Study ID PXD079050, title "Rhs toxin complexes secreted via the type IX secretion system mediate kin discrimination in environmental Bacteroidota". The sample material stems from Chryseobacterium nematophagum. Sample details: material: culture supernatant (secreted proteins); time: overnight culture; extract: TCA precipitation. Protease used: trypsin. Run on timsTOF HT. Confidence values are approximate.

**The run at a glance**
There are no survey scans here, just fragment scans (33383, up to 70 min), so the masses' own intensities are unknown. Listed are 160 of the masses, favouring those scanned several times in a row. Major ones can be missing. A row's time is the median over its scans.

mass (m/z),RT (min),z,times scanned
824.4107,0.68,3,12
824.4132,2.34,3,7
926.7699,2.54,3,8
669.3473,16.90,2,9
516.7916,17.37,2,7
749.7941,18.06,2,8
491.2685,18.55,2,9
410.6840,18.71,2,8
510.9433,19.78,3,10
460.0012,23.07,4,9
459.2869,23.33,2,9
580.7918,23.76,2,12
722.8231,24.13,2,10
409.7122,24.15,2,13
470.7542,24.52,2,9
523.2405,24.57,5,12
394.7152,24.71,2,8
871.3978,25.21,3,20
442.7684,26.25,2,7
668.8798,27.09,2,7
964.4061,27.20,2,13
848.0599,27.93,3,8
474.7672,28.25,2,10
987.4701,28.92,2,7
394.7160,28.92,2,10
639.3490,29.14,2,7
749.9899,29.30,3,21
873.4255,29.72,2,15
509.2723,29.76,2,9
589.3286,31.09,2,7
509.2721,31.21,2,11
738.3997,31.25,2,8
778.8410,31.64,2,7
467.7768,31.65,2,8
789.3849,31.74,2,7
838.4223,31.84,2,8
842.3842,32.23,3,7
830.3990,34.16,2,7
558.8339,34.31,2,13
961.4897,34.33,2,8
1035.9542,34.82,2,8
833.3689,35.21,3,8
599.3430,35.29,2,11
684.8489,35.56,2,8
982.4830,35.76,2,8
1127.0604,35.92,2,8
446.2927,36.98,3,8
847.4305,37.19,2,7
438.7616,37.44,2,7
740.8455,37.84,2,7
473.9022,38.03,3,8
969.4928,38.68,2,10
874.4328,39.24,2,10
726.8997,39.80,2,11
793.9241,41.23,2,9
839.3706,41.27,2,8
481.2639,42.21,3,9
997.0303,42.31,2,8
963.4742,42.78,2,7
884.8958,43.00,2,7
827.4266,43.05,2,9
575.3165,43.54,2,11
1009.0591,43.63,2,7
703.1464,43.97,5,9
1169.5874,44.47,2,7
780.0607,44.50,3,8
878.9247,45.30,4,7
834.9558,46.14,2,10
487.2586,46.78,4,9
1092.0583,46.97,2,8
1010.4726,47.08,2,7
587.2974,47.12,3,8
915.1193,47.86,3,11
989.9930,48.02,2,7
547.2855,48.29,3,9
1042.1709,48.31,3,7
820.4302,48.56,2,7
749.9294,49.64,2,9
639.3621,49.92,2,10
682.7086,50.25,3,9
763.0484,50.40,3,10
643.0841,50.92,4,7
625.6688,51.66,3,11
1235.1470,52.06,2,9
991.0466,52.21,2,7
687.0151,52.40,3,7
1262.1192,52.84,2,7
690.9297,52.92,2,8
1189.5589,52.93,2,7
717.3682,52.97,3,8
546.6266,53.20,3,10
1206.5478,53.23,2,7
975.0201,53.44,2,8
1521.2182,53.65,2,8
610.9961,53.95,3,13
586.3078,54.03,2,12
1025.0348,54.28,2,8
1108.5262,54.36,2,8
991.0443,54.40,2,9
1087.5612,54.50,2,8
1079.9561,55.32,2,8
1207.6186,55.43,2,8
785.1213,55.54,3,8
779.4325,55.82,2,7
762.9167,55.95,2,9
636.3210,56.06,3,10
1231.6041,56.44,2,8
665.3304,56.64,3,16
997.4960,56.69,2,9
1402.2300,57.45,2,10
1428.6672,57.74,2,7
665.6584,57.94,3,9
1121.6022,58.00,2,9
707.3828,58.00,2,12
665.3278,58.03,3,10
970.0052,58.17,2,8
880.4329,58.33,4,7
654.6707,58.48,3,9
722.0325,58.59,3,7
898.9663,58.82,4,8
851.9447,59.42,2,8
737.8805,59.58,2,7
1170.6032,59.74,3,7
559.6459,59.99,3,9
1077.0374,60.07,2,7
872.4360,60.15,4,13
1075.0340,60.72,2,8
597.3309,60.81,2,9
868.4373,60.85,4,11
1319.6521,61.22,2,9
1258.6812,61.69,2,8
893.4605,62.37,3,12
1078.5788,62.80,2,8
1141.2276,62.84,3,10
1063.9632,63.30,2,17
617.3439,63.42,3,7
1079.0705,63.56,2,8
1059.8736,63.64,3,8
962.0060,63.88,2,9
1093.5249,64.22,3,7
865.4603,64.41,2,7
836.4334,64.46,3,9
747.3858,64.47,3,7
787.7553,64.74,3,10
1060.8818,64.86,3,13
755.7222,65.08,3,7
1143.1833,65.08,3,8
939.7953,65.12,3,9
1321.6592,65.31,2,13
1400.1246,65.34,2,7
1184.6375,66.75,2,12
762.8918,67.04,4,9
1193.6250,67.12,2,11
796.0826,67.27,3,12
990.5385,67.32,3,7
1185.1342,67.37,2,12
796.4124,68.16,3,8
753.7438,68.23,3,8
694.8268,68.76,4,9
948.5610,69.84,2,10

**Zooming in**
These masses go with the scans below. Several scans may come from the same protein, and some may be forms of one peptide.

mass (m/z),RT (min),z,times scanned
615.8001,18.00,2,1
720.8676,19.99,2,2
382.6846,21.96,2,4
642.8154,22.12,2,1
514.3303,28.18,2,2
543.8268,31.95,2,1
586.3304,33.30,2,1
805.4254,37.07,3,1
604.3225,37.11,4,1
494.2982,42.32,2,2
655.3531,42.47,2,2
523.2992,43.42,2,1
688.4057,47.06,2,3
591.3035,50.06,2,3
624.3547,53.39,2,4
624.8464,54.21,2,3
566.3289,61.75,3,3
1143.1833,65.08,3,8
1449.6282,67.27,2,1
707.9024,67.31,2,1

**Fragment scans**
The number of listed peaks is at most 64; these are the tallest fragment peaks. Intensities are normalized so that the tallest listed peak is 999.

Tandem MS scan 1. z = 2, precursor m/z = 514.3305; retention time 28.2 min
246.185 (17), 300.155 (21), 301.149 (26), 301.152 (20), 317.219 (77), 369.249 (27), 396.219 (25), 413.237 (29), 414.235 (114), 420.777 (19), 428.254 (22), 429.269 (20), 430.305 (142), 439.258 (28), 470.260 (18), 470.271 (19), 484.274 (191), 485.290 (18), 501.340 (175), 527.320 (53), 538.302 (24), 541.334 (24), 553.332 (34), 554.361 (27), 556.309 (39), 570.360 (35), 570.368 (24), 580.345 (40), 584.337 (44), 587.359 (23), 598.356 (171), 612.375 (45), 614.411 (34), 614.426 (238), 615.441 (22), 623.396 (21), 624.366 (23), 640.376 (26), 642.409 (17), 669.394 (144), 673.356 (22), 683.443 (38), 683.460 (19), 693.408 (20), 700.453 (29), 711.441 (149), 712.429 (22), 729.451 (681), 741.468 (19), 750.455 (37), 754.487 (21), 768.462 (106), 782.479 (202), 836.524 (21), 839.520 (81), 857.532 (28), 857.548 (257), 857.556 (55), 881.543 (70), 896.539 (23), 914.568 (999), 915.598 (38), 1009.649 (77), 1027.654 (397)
Annotated peaks:
y2 246.19
y3 317.22
y4 430.31
y5 501.34
y6 614.43
y7 729.45
y8 857.55
y9 914.57
b4 414.24
b5 527.32
b6 598.36
b7 711.44
b8 782.48
b9 881.54
y7-NH3 712.43
b6-H2O 580.35
a6 570.36
a7 683.44
a8 754.49
prec 1027.65
DIA internal 300.16
GKD internal 301.15
IALA internal 369.25
DIAL internal 413.24
KDIA internal 428.25
ID: IGKDIALAVK
Conf.: 99%
Protein: Probable transcriptional regulatory protein D1632_04175 (D1632_04175, A0A3M7LF70)

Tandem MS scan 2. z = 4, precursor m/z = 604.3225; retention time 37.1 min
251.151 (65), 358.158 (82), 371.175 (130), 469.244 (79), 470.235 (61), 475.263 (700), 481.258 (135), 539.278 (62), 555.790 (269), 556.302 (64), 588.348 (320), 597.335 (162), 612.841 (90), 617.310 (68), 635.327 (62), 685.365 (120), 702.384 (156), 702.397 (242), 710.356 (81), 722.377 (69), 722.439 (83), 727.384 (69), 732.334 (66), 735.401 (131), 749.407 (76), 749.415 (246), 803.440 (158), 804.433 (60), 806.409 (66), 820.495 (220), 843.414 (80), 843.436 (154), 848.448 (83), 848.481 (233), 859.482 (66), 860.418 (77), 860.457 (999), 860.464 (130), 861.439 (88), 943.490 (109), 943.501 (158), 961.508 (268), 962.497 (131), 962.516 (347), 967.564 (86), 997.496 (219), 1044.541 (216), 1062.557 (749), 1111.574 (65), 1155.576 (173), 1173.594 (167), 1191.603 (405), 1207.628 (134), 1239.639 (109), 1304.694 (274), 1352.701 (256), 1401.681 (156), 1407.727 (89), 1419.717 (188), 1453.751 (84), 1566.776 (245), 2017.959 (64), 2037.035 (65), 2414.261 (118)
Annotated peaks:
y4 475.26
y5 588.35
y6 702.38
y7 803.44
y8 860.46
y9 961.51
y9++ 481.26
y10 1062.56
y11 1191.60
y12 1304.69
y13 1419.72
y13++ 710.36
y14 1566.78
b2 251.15
b6 749.42
b7 848.48
b9++ 555.79
b11 1352.70
b12 1453.75
b12++ 727.38
b14++ 806.41
y6-NH3 685.37
y8-NH3 843.44
y9-H2O 943.50
y10-H2O 1044.54
y11-H2O 1173.59
y13-H2O 1401.68
b20-H2O++ 1111.57
prec++ 1207.63
prec 2414.26
PLC[+57.0215] internal 371.18
PLC[+57.0215]VF internal 617.31
ID: LHKPLC[+57.0215]VFDLETTGTNIGKDR
Conf.: 99%
Protein: 3'-5' exonuclease (D1632_06225, A0A3M7LB19)

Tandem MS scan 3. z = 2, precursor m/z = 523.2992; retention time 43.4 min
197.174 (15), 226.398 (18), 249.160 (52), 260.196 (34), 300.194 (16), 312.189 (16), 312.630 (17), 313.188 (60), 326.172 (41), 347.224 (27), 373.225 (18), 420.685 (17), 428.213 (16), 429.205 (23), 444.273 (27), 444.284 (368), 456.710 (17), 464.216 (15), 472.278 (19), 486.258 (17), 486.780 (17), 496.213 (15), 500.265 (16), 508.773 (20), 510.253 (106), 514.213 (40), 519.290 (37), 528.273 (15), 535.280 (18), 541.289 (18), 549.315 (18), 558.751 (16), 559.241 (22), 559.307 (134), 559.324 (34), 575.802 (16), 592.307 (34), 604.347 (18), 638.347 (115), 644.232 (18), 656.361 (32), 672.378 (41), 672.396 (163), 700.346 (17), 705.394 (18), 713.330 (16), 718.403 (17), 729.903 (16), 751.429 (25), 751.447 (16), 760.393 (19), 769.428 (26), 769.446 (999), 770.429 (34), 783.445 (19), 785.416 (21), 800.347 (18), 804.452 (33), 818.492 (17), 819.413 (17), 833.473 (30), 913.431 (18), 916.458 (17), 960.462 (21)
Annotated peaks:
y2 260.20
y3 347.22
y4 444.28
y5 559.31
y6 672.40
y7 769.45
y5-H2O 541.29
y7-H2O 751.43
a2 249.16
PSK internal 313.19
PID internal 326.17
DPSK internal 428.21
PIDPS internal 510.25
PIDPSK internal 638.35
ID: YIPIDPSKL
Conf.: 99%
Protein: Protein SirB1 N-terminal domain-containing protein (D1632_12650, A0A3M7LA92)

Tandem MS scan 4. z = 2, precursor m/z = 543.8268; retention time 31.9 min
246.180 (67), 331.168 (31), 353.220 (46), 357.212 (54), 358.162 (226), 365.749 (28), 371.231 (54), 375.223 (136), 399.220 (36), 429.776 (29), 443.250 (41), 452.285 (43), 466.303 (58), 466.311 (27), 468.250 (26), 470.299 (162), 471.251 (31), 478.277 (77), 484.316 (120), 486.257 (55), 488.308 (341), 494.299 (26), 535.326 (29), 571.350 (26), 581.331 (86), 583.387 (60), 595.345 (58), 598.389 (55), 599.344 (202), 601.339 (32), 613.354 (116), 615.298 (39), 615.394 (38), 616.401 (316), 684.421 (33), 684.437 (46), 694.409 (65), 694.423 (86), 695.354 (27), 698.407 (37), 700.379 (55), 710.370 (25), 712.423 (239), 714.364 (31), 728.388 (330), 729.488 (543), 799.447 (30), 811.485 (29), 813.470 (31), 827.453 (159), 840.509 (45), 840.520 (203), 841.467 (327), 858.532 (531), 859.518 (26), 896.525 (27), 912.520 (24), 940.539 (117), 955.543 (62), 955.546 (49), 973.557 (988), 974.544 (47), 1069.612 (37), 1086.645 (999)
Annotated peaks:
y2 246.18
y3 375.22
y4 488.31
y5 616.40
y6 729.49
y7 858.53
y7++ 429.78
y8 973.56
b3 358.16
b4 471.25
b5 599.34
b6 712.42
b7 841.47
b8 940.54
y3-H2O 357.21
y4-H2O 470.30
y5-H2O 598.39
y7-H2O 840.52
y8-H2O 955.55
y8-H2O++ 478.28
b5-H2O 581.33
b6-H2O 694.41
a4 443.25
a7 813.47
prec 1086.65
ELK-H2O internal 353.22
ELK internal 371.23
ELKI internal 484.32
DELK internal 486.26
ID: LDELKIEVK
Conf.: 99%
Protein: Probable transcriptional regulatory protein D1632_04175 (D1632_04175, A0A3M7LF70)

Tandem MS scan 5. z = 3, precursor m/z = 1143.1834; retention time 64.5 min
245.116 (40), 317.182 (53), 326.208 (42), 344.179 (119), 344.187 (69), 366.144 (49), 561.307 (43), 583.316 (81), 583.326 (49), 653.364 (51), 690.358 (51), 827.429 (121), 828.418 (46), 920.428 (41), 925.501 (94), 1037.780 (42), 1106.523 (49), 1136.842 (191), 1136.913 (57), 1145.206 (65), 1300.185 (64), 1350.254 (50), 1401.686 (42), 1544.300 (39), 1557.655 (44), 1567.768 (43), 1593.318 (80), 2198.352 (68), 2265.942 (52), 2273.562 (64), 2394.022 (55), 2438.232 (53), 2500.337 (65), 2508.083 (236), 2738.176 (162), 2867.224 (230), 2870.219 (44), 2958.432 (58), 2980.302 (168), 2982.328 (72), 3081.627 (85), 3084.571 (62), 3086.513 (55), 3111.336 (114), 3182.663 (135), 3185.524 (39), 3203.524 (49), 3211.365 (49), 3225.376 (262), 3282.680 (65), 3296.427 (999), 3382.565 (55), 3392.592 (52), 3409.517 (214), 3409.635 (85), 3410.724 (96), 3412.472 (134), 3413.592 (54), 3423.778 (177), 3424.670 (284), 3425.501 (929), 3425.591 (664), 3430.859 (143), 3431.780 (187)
Annotated peaks:
y3 317.18
y5 561.31
y6 690.36
y8 920.43
b18 2265.94
b20 2508.08
b22 2738.18
b23 2867.22
b24 2980.30
b25 3111.34
b26 3225.38
b27 3296.43
EIT internal 344.18
ID: MLERFEEDDDVQNVYHNMEITEELMNAL
Conf.: 90%
Protein: Probable transcriptional regulatory protein D1632_04175 (D1632_04175, A0A3M7LF70)

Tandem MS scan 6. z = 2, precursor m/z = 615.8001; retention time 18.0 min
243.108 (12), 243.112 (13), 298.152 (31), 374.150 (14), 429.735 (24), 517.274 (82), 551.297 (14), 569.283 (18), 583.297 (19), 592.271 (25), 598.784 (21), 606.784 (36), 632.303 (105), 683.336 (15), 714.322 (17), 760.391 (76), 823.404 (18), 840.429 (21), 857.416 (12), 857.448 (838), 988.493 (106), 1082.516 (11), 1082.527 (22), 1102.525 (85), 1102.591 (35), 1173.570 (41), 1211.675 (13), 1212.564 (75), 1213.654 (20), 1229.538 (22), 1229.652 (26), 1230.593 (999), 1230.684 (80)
Annotated peaks:
y4 517.27
y5 632.30
y6 760.39
y7 857.45
y8 988.49
y9 1102.53
y10 1173.57
b3 243.11
b4 374.15
b7 714.32
y7-NH3 840.43
prec-H2O++ 606.78
prec 1230.59
PKDNVE internal 683.34
ID: GANMPKDNVER
Conf.: 99%
Protein: Probable transcriptional regulatory protein D1632_04175 (D1632_04175, A0A3M7LF70)

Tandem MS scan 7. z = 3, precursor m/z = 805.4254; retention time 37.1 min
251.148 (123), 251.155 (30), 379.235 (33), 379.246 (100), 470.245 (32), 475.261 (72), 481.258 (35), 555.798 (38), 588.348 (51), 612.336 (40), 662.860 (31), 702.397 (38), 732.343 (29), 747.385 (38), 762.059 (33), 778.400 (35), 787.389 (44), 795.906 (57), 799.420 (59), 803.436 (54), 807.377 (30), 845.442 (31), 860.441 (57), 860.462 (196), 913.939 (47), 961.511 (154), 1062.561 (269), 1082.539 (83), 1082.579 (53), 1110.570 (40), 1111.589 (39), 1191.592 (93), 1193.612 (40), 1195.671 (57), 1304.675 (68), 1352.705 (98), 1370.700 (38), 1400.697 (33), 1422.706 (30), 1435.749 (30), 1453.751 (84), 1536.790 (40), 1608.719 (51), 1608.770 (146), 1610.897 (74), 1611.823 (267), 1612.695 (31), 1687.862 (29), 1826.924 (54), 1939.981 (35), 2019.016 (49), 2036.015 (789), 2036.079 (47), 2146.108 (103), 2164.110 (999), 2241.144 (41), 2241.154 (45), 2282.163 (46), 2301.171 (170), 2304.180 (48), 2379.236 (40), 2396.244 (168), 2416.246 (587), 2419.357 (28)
The same neutral mass as scan 2, at another charge and at about the same time. Shared peaks include that scan's y6, y7, y8, y9, y9++, y10, y11 and y12.
Annotated peaks:
y4 475.26
y5 588.35
y6 702.40
y7 803.44
y8 860.46
y9 961.51
y9++ 481.26
y10 1062.56
y11 1191.59
y12 1304.68
y18 2036.02
y19 2164.11
y20 2301.17
b2 251.15
b3 379.25
b9 1110.57
b9++ 555.80
b10++ 612.34
b11 1352.71
b12 1453.75
b14 1611.82
b16 1826.92
b17 1939.98
y18-NH3 2019.02
y19-H2O 2146.11
b12-H2O 1435.75
b13-H2O 1536.79
b20-H2O++ 1111.59
a9 1082.58
prec-H2O+++ 799.42
PLC[+57.0215]V internal 470.25
PLC[+57.0215]VFD internal 732.34
ID: LHKPLC[+57.0215]VFDLETTGTNIGKDR
Conf.: 99%
Protein: 3'-5' exonuclease (D1632_06225, A0A3M7LB19)

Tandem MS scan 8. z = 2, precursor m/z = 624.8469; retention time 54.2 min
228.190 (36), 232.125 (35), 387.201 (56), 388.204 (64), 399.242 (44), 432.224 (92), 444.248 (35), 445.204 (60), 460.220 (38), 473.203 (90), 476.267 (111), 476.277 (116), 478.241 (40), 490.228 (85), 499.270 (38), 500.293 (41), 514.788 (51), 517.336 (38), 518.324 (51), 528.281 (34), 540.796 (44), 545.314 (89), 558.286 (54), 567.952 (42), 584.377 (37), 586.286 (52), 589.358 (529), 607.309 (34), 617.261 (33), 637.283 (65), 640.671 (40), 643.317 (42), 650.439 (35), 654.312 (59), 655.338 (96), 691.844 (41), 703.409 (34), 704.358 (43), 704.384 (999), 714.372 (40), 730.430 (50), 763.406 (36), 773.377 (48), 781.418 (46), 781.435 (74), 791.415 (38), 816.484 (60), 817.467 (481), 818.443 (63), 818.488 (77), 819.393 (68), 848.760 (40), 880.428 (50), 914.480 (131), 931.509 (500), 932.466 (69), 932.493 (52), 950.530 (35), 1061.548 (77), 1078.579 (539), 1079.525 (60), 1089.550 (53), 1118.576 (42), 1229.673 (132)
Annotated peaks:
y4 476.27
y5 589.36
y6 704.38
y7 817.47
y8 931.51
y9 1078.58
b4 432.22
b5 545.31
y8-NH3 914.48
y9-NH3 1061.55
b5-NH3 528.28
b6-NH3 643.32
FNID internal 490.23
ID: GIFNIDLSQ[+0.9840]IK
Conf.: 95%
Protein: Probable transcriptional regulatory protein D1632_04175 (D1632_04175, A0A3M7LF70)

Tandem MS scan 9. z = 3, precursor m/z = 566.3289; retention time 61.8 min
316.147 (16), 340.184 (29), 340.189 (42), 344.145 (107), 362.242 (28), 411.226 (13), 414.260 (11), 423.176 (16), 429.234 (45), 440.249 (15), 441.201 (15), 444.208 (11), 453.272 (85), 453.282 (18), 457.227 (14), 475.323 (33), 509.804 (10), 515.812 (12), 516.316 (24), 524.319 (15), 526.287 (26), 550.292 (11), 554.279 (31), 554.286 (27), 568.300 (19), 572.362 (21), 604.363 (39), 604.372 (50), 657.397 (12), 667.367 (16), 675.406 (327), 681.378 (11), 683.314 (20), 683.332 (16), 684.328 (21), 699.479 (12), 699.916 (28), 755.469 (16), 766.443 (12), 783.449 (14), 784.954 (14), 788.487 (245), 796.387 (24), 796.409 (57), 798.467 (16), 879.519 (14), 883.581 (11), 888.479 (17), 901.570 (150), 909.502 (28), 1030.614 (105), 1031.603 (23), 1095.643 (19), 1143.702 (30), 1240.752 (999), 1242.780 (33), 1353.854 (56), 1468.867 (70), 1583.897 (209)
Annotated peaks:
y3 362.24
y4 475.32
y5 604.36
y6 675.41
y7 788.49
y8 901.57
y9 1030.61
y9++ 515.81
y10 1143.70
y10++ 572.36
y11 1240.75
y12 1353.85
y13 1468.87
y14 1583.90
b3 344.15
b4 457.23
b5 554.28
b6 667.37
b7 796.41
b8 909.50
y6-H2O 657.40
y14-H2O++ 783.45
a3 316.15
a4 429.23
a5 526.29
PLE internal 340.19
DDIP internal 441.20
IPLE internal 453.27
ID: IDDIPLELIAEISKK
Conf.: 99%
Protein: DUF1801 domain-containing protein (D1632_00045, A0A3M7LF43)

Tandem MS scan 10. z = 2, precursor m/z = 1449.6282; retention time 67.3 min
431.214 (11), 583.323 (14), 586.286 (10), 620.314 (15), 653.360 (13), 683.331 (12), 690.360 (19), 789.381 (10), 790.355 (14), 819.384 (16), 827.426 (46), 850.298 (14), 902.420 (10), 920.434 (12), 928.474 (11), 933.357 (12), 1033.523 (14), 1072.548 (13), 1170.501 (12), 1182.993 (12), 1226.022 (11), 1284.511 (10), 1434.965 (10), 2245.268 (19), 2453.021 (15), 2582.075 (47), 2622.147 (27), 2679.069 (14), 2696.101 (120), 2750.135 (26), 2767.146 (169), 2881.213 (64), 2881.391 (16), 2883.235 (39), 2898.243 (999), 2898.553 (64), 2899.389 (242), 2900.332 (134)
Against scan 5, this peptide measures about 529.29 Da lighter. The peaks in common include that scan's y6 and y8. Moved by the same mass: scan 5's b25 to 2582.08 (b21 here), b26 to 2696.10 (b22 here), b27 to 2767.15 (b23 here).
Annotated peaks:
y6 690.36
y7 819.38
y8 920.43
y9 1033.52
y22 2622.15
b7 850.30
b15++ 933.36
b20++ 1226.02
b21 2582.08
b22 2696.10
b23 2767.15
y8-H2O 902.42
b22-NH3 2679.07
b23-NH3 2750.14
prec 2898.24
ID: FEEDDDVQNVYHNMEITEELMNAL
Conf.: 90%
Protein: Probable transcriptional regulatory protein D1632_04175 (D1632_04175, A0A3M7LF70)

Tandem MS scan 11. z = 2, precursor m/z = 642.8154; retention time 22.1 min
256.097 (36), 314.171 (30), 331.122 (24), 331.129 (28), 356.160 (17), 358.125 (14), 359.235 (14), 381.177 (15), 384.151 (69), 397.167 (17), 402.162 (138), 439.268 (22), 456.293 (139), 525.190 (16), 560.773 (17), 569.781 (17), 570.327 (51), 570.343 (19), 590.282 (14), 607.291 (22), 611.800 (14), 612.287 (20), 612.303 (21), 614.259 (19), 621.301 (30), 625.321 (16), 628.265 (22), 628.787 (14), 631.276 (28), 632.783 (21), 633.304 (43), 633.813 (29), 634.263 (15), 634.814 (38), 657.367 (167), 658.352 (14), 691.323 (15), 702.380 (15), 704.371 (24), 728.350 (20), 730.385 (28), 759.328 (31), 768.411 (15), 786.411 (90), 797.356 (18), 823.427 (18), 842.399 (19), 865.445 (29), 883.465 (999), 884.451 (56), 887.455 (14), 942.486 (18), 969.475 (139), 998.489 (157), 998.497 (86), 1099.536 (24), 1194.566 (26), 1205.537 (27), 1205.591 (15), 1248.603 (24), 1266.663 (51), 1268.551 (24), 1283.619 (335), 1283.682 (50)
Annotated peaks:
y3 359.24
y4 456.29
y6 657.37
y7 786.41
y8 883.47
y9 998.49
y10 1099.54
y12++ 607.29
b5 402.16
b7 628.27
y4-NH3 439.27
y8-H2O 865.45
y11-H2O++ 569.78
b5-H2O 384.15
prec-H2O++ 633.81
ESN internal 331.12
ID: AGGTDPESNPALR
Conf.: 99%
Protein: Probable transcriptional regulatory protein D1632_04175 (D1632_04175, A0A3M7LF70)

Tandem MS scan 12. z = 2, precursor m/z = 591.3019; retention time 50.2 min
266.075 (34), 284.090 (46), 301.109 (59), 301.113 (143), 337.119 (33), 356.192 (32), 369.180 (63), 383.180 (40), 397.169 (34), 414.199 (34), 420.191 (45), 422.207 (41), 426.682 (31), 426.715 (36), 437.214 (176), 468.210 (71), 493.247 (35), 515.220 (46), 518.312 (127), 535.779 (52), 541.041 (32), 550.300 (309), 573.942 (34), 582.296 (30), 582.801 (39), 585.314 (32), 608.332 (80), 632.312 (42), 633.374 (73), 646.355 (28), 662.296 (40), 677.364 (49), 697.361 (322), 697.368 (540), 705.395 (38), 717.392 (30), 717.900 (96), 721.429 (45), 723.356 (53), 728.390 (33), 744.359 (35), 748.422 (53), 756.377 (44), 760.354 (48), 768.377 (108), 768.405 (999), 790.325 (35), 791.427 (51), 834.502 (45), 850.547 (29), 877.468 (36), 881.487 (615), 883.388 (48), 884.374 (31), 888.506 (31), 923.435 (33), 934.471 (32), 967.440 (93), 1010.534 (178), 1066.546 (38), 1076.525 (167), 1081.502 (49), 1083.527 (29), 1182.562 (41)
Annotated peaks:
y3 437.21
y4 550.30
y5 697.37
y6 768.41
y7 881.49
y8 1010.53
b3 301.11
b4 414.20
b6 632.31
y3-NH3 420.19
b3-NH3 284.09
b4-NH3 397.17
b5-NH3 468.21
prec-H2O++ 582.30
prec-H2O++ 13C 582.80
ID: NGELAFIFDR
Conf.: 99%
Protein: Probable transcriptional regulatory protein D1632_04175 (D1632_04175, A0A3M7LF70)

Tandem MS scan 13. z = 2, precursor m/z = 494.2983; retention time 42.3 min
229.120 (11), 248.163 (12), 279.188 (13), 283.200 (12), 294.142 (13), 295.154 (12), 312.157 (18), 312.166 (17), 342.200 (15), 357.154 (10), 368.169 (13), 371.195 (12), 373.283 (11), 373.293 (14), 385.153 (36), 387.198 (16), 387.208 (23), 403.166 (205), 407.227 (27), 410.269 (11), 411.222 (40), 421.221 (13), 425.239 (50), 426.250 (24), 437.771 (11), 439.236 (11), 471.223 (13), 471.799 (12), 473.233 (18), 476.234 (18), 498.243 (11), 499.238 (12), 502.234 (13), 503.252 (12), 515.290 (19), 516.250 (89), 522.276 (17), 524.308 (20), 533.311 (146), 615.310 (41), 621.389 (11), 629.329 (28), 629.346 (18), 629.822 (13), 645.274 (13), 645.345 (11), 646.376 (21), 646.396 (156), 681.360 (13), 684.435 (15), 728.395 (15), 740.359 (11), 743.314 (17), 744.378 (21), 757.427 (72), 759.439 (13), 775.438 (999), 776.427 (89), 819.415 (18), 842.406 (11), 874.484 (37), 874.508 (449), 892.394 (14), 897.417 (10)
Annotated peaks:
y3 373.28
y4 533.31
y5 646.40
y6 775.44
y7 874.51
b3 342.20
b5 615.31
b6 728.40
y6-H2O 757.43
VE internal 229.12
EIC[+57.0215]-H2O internal 385.15
IC[+57.0215]I internal 387.21
EIC[+57.0215] internal 403.17
VEIC[+57.0215] internal 502.23
EIC[+57.0215]I internal 516.25
ID: IVEIC[+57.0215]ILK
Conf.: 99%
Protein: 3'-5' exonuclease (D1632_06225, A0A3M7LB19)

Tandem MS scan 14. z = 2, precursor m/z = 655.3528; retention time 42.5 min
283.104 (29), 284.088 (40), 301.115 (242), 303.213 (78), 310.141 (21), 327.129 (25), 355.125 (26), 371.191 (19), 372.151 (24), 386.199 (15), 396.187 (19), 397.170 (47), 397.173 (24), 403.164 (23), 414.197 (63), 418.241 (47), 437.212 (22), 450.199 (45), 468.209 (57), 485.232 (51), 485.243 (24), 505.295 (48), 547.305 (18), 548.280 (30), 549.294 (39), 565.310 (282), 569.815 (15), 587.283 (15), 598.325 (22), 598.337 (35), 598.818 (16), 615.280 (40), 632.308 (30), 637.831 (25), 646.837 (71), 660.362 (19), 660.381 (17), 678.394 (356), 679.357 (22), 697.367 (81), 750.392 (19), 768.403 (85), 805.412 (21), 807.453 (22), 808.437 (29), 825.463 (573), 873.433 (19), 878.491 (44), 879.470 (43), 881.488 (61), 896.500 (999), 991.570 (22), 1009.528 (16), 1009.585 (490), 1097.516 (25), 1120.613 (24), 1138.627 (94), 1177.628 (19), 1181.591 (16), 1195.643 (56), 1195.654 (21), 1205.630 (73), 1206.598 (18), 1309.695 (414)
Compared with scan 12, the neutral mass is about 128.10 Da heavier. Recurring here: that scan's b3, b4 and b6. Shifted by that mass: that scan's y3 to 565.31 (y4 here), y4 to 678.39 (y5 here), y5 to 825.46 (y6 here), y6 to 896.50 (y7 here), y7 to 1009.59 (y8 here).
Annotated peaks:
y2 303.21
y3 418.24
y4 565.31
y5 678.39
y6 825.46
y7 896.50
y8 1009.59
y8++ 505.30
y9 1138.63
y9++ 569.82
y10 1195.64
y10++ 598.33
b3 301.12
b4 414.20
b5 485.23
b6 632.31
y4-H2O 547.31
y4-NH3 548.28
y5-H2O 660.38
y6-H2O 807.45
y6-NH3 808.44
y7-H2O 878.49
y7-NH3 879.47
y8-H2O 991.57
y9-H2O 1120.61
y10-H2O 1177.63
b3-H2O 283.10
b3-NH3 284.09
b4-H2O 396.19
b4-NH3 397.17
b5-NH3 468.21
b6-NH3 615.28
prec-NH3++ 646.84
prec 1309.70
GELA internal 371.19
ID: NGELAFIFDRK
Conf.: 99%
Protein: Probable transcriptional regulatory protein D1632_04175 (D1632_04175, A0A3M7LF70)

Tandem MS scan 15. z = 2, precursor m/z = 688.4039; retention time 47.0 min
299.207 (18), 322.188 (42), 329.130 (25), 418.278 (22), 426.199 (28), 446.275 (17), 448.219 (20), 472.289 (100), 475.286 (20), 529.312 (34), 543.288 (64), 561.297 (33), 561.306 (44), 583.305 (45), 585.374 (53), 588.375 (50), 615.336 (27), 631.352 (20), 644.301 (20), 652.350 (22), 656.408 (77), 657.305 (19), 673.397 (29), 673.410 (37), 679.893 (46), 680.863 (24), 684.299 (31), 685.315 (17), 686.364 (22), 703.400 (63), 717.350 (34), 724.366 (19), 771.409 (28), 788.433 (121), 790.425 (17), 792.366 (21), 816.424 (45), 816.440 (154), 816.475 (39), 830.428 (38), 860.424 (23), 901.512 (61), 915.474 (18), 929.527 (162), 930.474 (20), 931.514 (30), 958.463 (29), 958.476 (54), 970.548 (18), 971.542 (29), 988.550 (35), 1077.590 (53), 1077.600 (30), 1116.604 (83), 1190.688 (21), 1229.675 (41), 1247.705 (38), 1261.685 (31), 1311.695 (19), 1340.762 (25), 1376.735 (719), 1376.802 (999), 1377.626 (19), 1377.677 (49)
Annotated peaks:
y4 475.29
y5 588.38
y6 703.40
y7 816.48
y9 1077.59
y10 1190.69
y11 1247.71
b3 299.21
b4 446.28
b6 673.40
b7 788.43
b8 901.51
b9 988.55
b10 1116.60
b11 1229.68
b11++ 615.34
y6-NH3 686.36
b5-NH3 543.29
b7-NH3 771.41
b9-H2O 970.55
a4 418.28
prec-NH3++ 679.89
ID: KGIFNIDLSQIK
Conf.: 99%
Protein: Probable transcriptional regulatory protein D1632_04175 (D1632_04175, A0A3M7LF70)

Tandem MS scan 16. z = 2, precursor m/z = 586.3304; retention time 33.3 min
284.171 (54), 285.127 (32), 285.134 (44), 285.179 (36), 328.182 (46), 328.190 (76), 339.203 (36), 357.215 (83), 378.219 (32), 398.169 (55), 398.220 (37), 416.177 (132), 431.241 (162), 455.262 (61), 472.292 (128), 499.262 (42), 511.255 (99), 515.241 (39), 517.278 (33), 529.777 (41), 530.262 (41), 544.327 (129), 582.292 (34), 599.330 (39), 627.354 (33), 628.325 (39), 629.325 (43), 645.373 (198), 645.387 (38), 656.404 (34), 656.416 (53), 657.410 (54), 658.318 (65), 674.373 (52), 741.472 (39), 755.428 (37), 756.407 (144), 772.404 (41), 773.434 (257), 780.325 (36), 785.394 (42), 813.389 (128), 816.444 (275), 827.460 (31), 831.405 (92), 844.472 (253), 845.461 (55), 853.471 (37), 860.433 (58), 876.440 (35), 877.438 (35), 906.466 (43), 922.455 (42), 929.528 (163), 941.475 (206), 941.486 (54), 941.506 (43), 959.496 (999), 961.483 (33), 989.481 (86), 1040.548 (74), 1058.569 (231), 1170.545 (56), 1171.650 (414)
Annotated peaks:
y2 284.17
y3 431.24
y4 544.33
y5 645.37
y6 773.43
y7 844.47
y8 959.50
y9 1058.57
y9++ 529.78
b3 328.19
b6 628.33
y5-H2O 627.35
y6-H2O 755.43
y6-NH3 756.41
y6-H2O++ 378.22
y8-H2O 941.49
y9-H2O 1040.55
prec 1171.65
FH internal 285.13
IFH internal 398.22
DAQT internal 416.18
ID: LVDAQTIFHK
Conf.: 99%
Protein: 3'-5' exonuclease (D1632_06225, A0A3M7LB19)

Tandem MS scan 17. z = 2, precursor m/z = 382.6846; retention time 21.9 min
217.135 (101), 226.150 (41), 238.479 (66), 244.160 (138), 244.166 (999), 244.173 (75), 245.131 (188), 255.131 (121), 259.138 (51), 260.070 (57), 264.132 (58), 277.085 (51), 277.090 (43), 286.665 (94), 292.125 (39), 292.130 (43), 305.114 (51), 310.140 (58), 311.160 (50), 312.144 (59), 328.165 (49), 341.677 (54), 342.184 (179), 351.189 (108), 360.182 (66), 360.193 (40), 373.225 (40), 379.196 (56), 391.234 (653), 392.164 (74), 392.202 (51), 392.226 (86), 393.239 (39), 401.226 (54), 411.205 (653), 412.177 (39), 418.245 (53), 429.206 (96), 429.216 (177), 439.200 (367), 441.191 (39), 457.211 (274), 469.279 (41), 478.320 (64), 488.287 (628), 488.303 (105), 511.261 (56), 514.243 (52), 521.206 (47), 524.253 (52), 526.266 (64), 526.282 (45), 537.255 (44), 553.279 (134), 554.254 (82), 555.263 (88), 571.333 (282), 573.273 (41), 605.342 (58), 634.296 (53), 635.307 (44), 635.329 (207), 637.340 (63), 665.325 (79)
Annotated peaks: none
ID: unassigned

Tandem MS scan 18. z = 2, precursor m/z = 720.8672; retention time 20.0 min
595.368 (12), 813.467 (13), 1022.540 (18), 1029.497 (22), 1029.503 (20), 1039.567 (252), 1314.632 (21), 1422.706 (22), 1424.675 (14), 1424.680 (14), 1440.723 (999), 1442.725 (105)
Annotated peaks:
y7 813.47
y9 1039.57
y5-NH3 595.37
y9-NH3 1022.54
prec 1440.72
ID: AGGTDPESNPALRR
Conf.: 60%
Protein: Probable transcriptional regulatory protein D1632_04175 (D1632_04175, A0A3M7LF70), if the peptide is right

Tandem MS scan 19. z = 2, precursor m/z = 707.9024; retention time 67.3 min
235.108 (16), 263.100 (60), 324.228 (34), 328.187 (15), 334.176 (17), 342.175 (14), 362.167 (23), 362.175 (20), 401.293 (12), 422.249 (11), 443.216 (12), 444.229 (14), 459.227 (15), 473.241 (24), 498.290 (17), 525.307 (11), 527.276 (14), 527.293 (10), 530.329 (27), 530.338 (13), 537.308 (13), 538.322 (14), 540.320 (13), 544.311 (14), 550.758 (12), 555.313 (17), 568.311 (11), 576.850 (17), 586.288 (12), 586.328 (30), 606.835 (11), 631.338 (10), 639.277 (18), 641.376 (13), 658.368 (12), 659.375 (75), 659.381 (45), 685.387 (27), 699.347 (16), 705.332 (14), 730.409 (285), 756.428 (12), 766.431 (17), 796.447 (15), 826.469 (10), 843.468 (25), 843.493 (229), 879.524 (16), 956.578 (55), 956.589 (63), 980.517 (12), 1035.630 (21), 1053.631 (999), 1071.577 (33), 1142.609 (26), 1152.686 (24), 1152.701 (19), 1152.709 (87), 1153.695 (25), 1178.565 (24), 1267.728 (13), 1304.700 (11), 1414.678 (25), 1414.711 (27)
Annotated peaks:
y3 401.29
y4 530.33
y5 659.38
y6 730.41
y7 843.49
y7++ 422.25
y8 956.58
y9 1053.63
y10 1152.70
y10++ 576.85
y11 1267.73
b2 263.10
b3 362.18
b4 459.23
b6 685.39
b7 756.43
y7-NH3 826.47
y9-H2O 1035.63
a2 235.11
a3 334.18
PLL internal 324.23
LAEE internal 443.22
y10 13C 1153.70
ID: FDVPLLAEELLR
Conf.: 99%
Protein: 3'-5' exonuclease (D1632_06225, A0A3M7LB19)

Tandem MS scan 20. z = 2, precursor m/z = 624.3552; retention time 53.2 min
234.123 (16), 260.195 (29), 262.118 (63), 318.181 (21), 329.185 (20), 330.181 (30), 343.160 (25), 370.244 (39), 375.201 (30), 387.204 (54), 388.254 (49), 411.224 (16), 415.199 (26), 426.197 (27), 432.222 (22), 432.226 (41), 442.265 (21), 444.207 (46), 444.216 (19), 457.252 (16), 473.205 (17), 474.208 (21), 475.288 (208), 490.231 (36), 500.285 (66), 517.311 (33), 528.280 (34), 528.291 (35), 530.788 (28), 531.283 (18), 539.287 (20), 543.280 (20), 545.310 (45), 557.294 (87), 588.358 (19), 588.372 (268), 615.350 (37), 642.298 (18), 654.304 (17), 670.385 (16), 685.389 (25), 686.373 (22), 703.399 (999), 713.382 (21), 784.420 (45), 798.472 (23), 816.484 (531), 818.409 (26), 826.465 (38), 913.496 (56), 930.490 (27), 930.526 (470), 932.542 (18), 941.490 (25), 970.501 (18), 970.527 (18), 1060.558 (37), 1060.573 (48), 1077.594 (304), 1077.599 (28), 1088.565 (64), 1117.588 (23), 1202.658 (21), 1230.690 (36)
Compared with scan 8, the neutral mass is about 0.98 Da lighter. Recurring here: that scan's b4 and b5. Moved by the same mass: that scan's y4 to 475.29, y5 to 588.37, y6 to 703.40, y7 to 816.48, y8 to 930.53.
Annotated peaks:
y2 260.20
y3 388.25
y4 475.29
y5 588.37
y6 703.40
y7 816.48
y8 930.53
y9 1077.59
b3 318.18
b4 432.23
b5 545.31
y3-H2O 370.24
y6-H2O 685.39
y6-NH3 686.37
y7-H2O 798.47
y8-NH3 913.50
y8-NH3++ 457.25
y9-NH3 1060.57
y9-NH3++ 530.79
b4-NH3 415.20
b5-NH3 528.28
b9-H2O 970.50
a5 517.31
prec-H2O++ 615.35
FN-CO internal 234.12
FN internal 262.12
NID internal 343.16
IFN internal 375.20
LSQI internal 442.27
DLSQ internal 444.21
FNID internal 490.23
ID: GIFNIDLSQIK
Conf.: 99%
Protein: Probable transcriptional regulatory protein D1632_04175 (D1632_04175, A0A3M7LF70)

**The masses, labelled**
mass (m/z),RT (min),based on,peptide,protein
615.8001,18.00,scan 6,GANMPKDNVER,Probable transcriptional regulatory protein D1632_04175 (A0A3M7LF70)
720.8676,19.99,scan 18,AGGTDPESNPALRR (uncertain),"Probable transcriptional regulatory protein D1632_04175 (A0A3M7LF70), if the peptide is right"
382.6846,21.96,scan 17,unlabelled,-
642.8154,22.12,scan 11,AGGTDPESNPALR,Probable transcriptional regulatory protein D1632_04175 (A0A3M7LF70)
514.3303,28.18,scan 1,IGKDIALAVK,Probable transcriptional regulatory protein D1632_04175 (A0A3M7LF70)
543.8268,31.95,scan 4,LDELKIEVK,Probable transcriptional regulatory protein D1632_04175 (A0A3M7LF70)
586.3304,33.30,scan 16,LVDAQTIFHK,3'-5' exonuclease (A0A3M7LB19)
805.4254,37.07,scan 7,LHKPLC[+57.0215]VFDLETTGTNIGKDR,3'-5' exonuclease (A0A3M7LB19)
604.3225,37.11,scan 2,LHKPLC[+57.0215]VFDLETTGTNIGKDR,3'-5' exonuclease (A0A3M7LB19)
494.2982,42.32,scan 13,IVEIC[+57.0215]ILK,3'-5' exonuclease (A0A3M7LB19)
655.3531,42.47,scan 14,NGELAFIFDRK,Probable transcriptional regulatory protein D1632_04175 (A0A3M7LF70)
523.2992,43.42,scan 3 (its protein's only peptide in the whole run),YIPIDPSKL,Protein SirB1 N-terminal domain-containing protein (A0A3M7LA92) (rests on one peptide)
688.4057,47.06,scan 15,KGIFNIDLSQIK,Probable transcriptional regulatory protein D1632_04175 (A0A3M7LF70)
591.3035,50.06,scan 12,NGELAFIFDR,Probable transcriptional regulatory protein D1632_04175 (A0A3M7LF70)
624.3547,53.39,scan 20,GIFNIDLSQIK,Probable transcriptional regulatory protein D1632_04175 (A0A3M7LF70)
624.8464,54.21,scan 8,GIFNIDLSQ[+0.9840]IK,Probable transcriptional regulatory protein D1632_04175 (A0A3M7LF70)
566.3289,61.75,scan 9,IDDIPLELIAEISKK,DUF1801 domain-containing protein (A0A3M7LF43)
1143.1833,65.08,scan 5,MLERFEEDDDVQNVYHNMEITEELMNAL,Probable transcriptional regulatory protein D1632_04175 (A0A3M7LF70)
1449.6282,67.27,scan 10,FEEDDDVQNVYHNMEITEELMNAL,Probable transcriptional regulatory protein D1632_04175 (A0A3M7LF70)
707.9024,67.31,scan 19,FDVPLLAEELLR,3'-5' exonuclease (A0A3M7LB19)

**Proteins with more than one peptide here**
- Scans 1, 4, 5, 6, 8, 10, 11, 12, 14, 15 and 20: 10 peptides of Probable transcriptional regulatory protein D1632_04175 (D1632_04175, A0A3M7LF70). These scans cover residues 26-48, 56-66, 124-145, 186-194 and 219-246 of its 246 residues. Scan 18 may belong here too.
- Scans 2, 7, 13, 16 and 19: 4 peptides of 3'-5' exonuclease (D1632_06225, A0A3M7LB19). These scans cover residues 5-33, 98-109 and 121-130 of its 257 residues.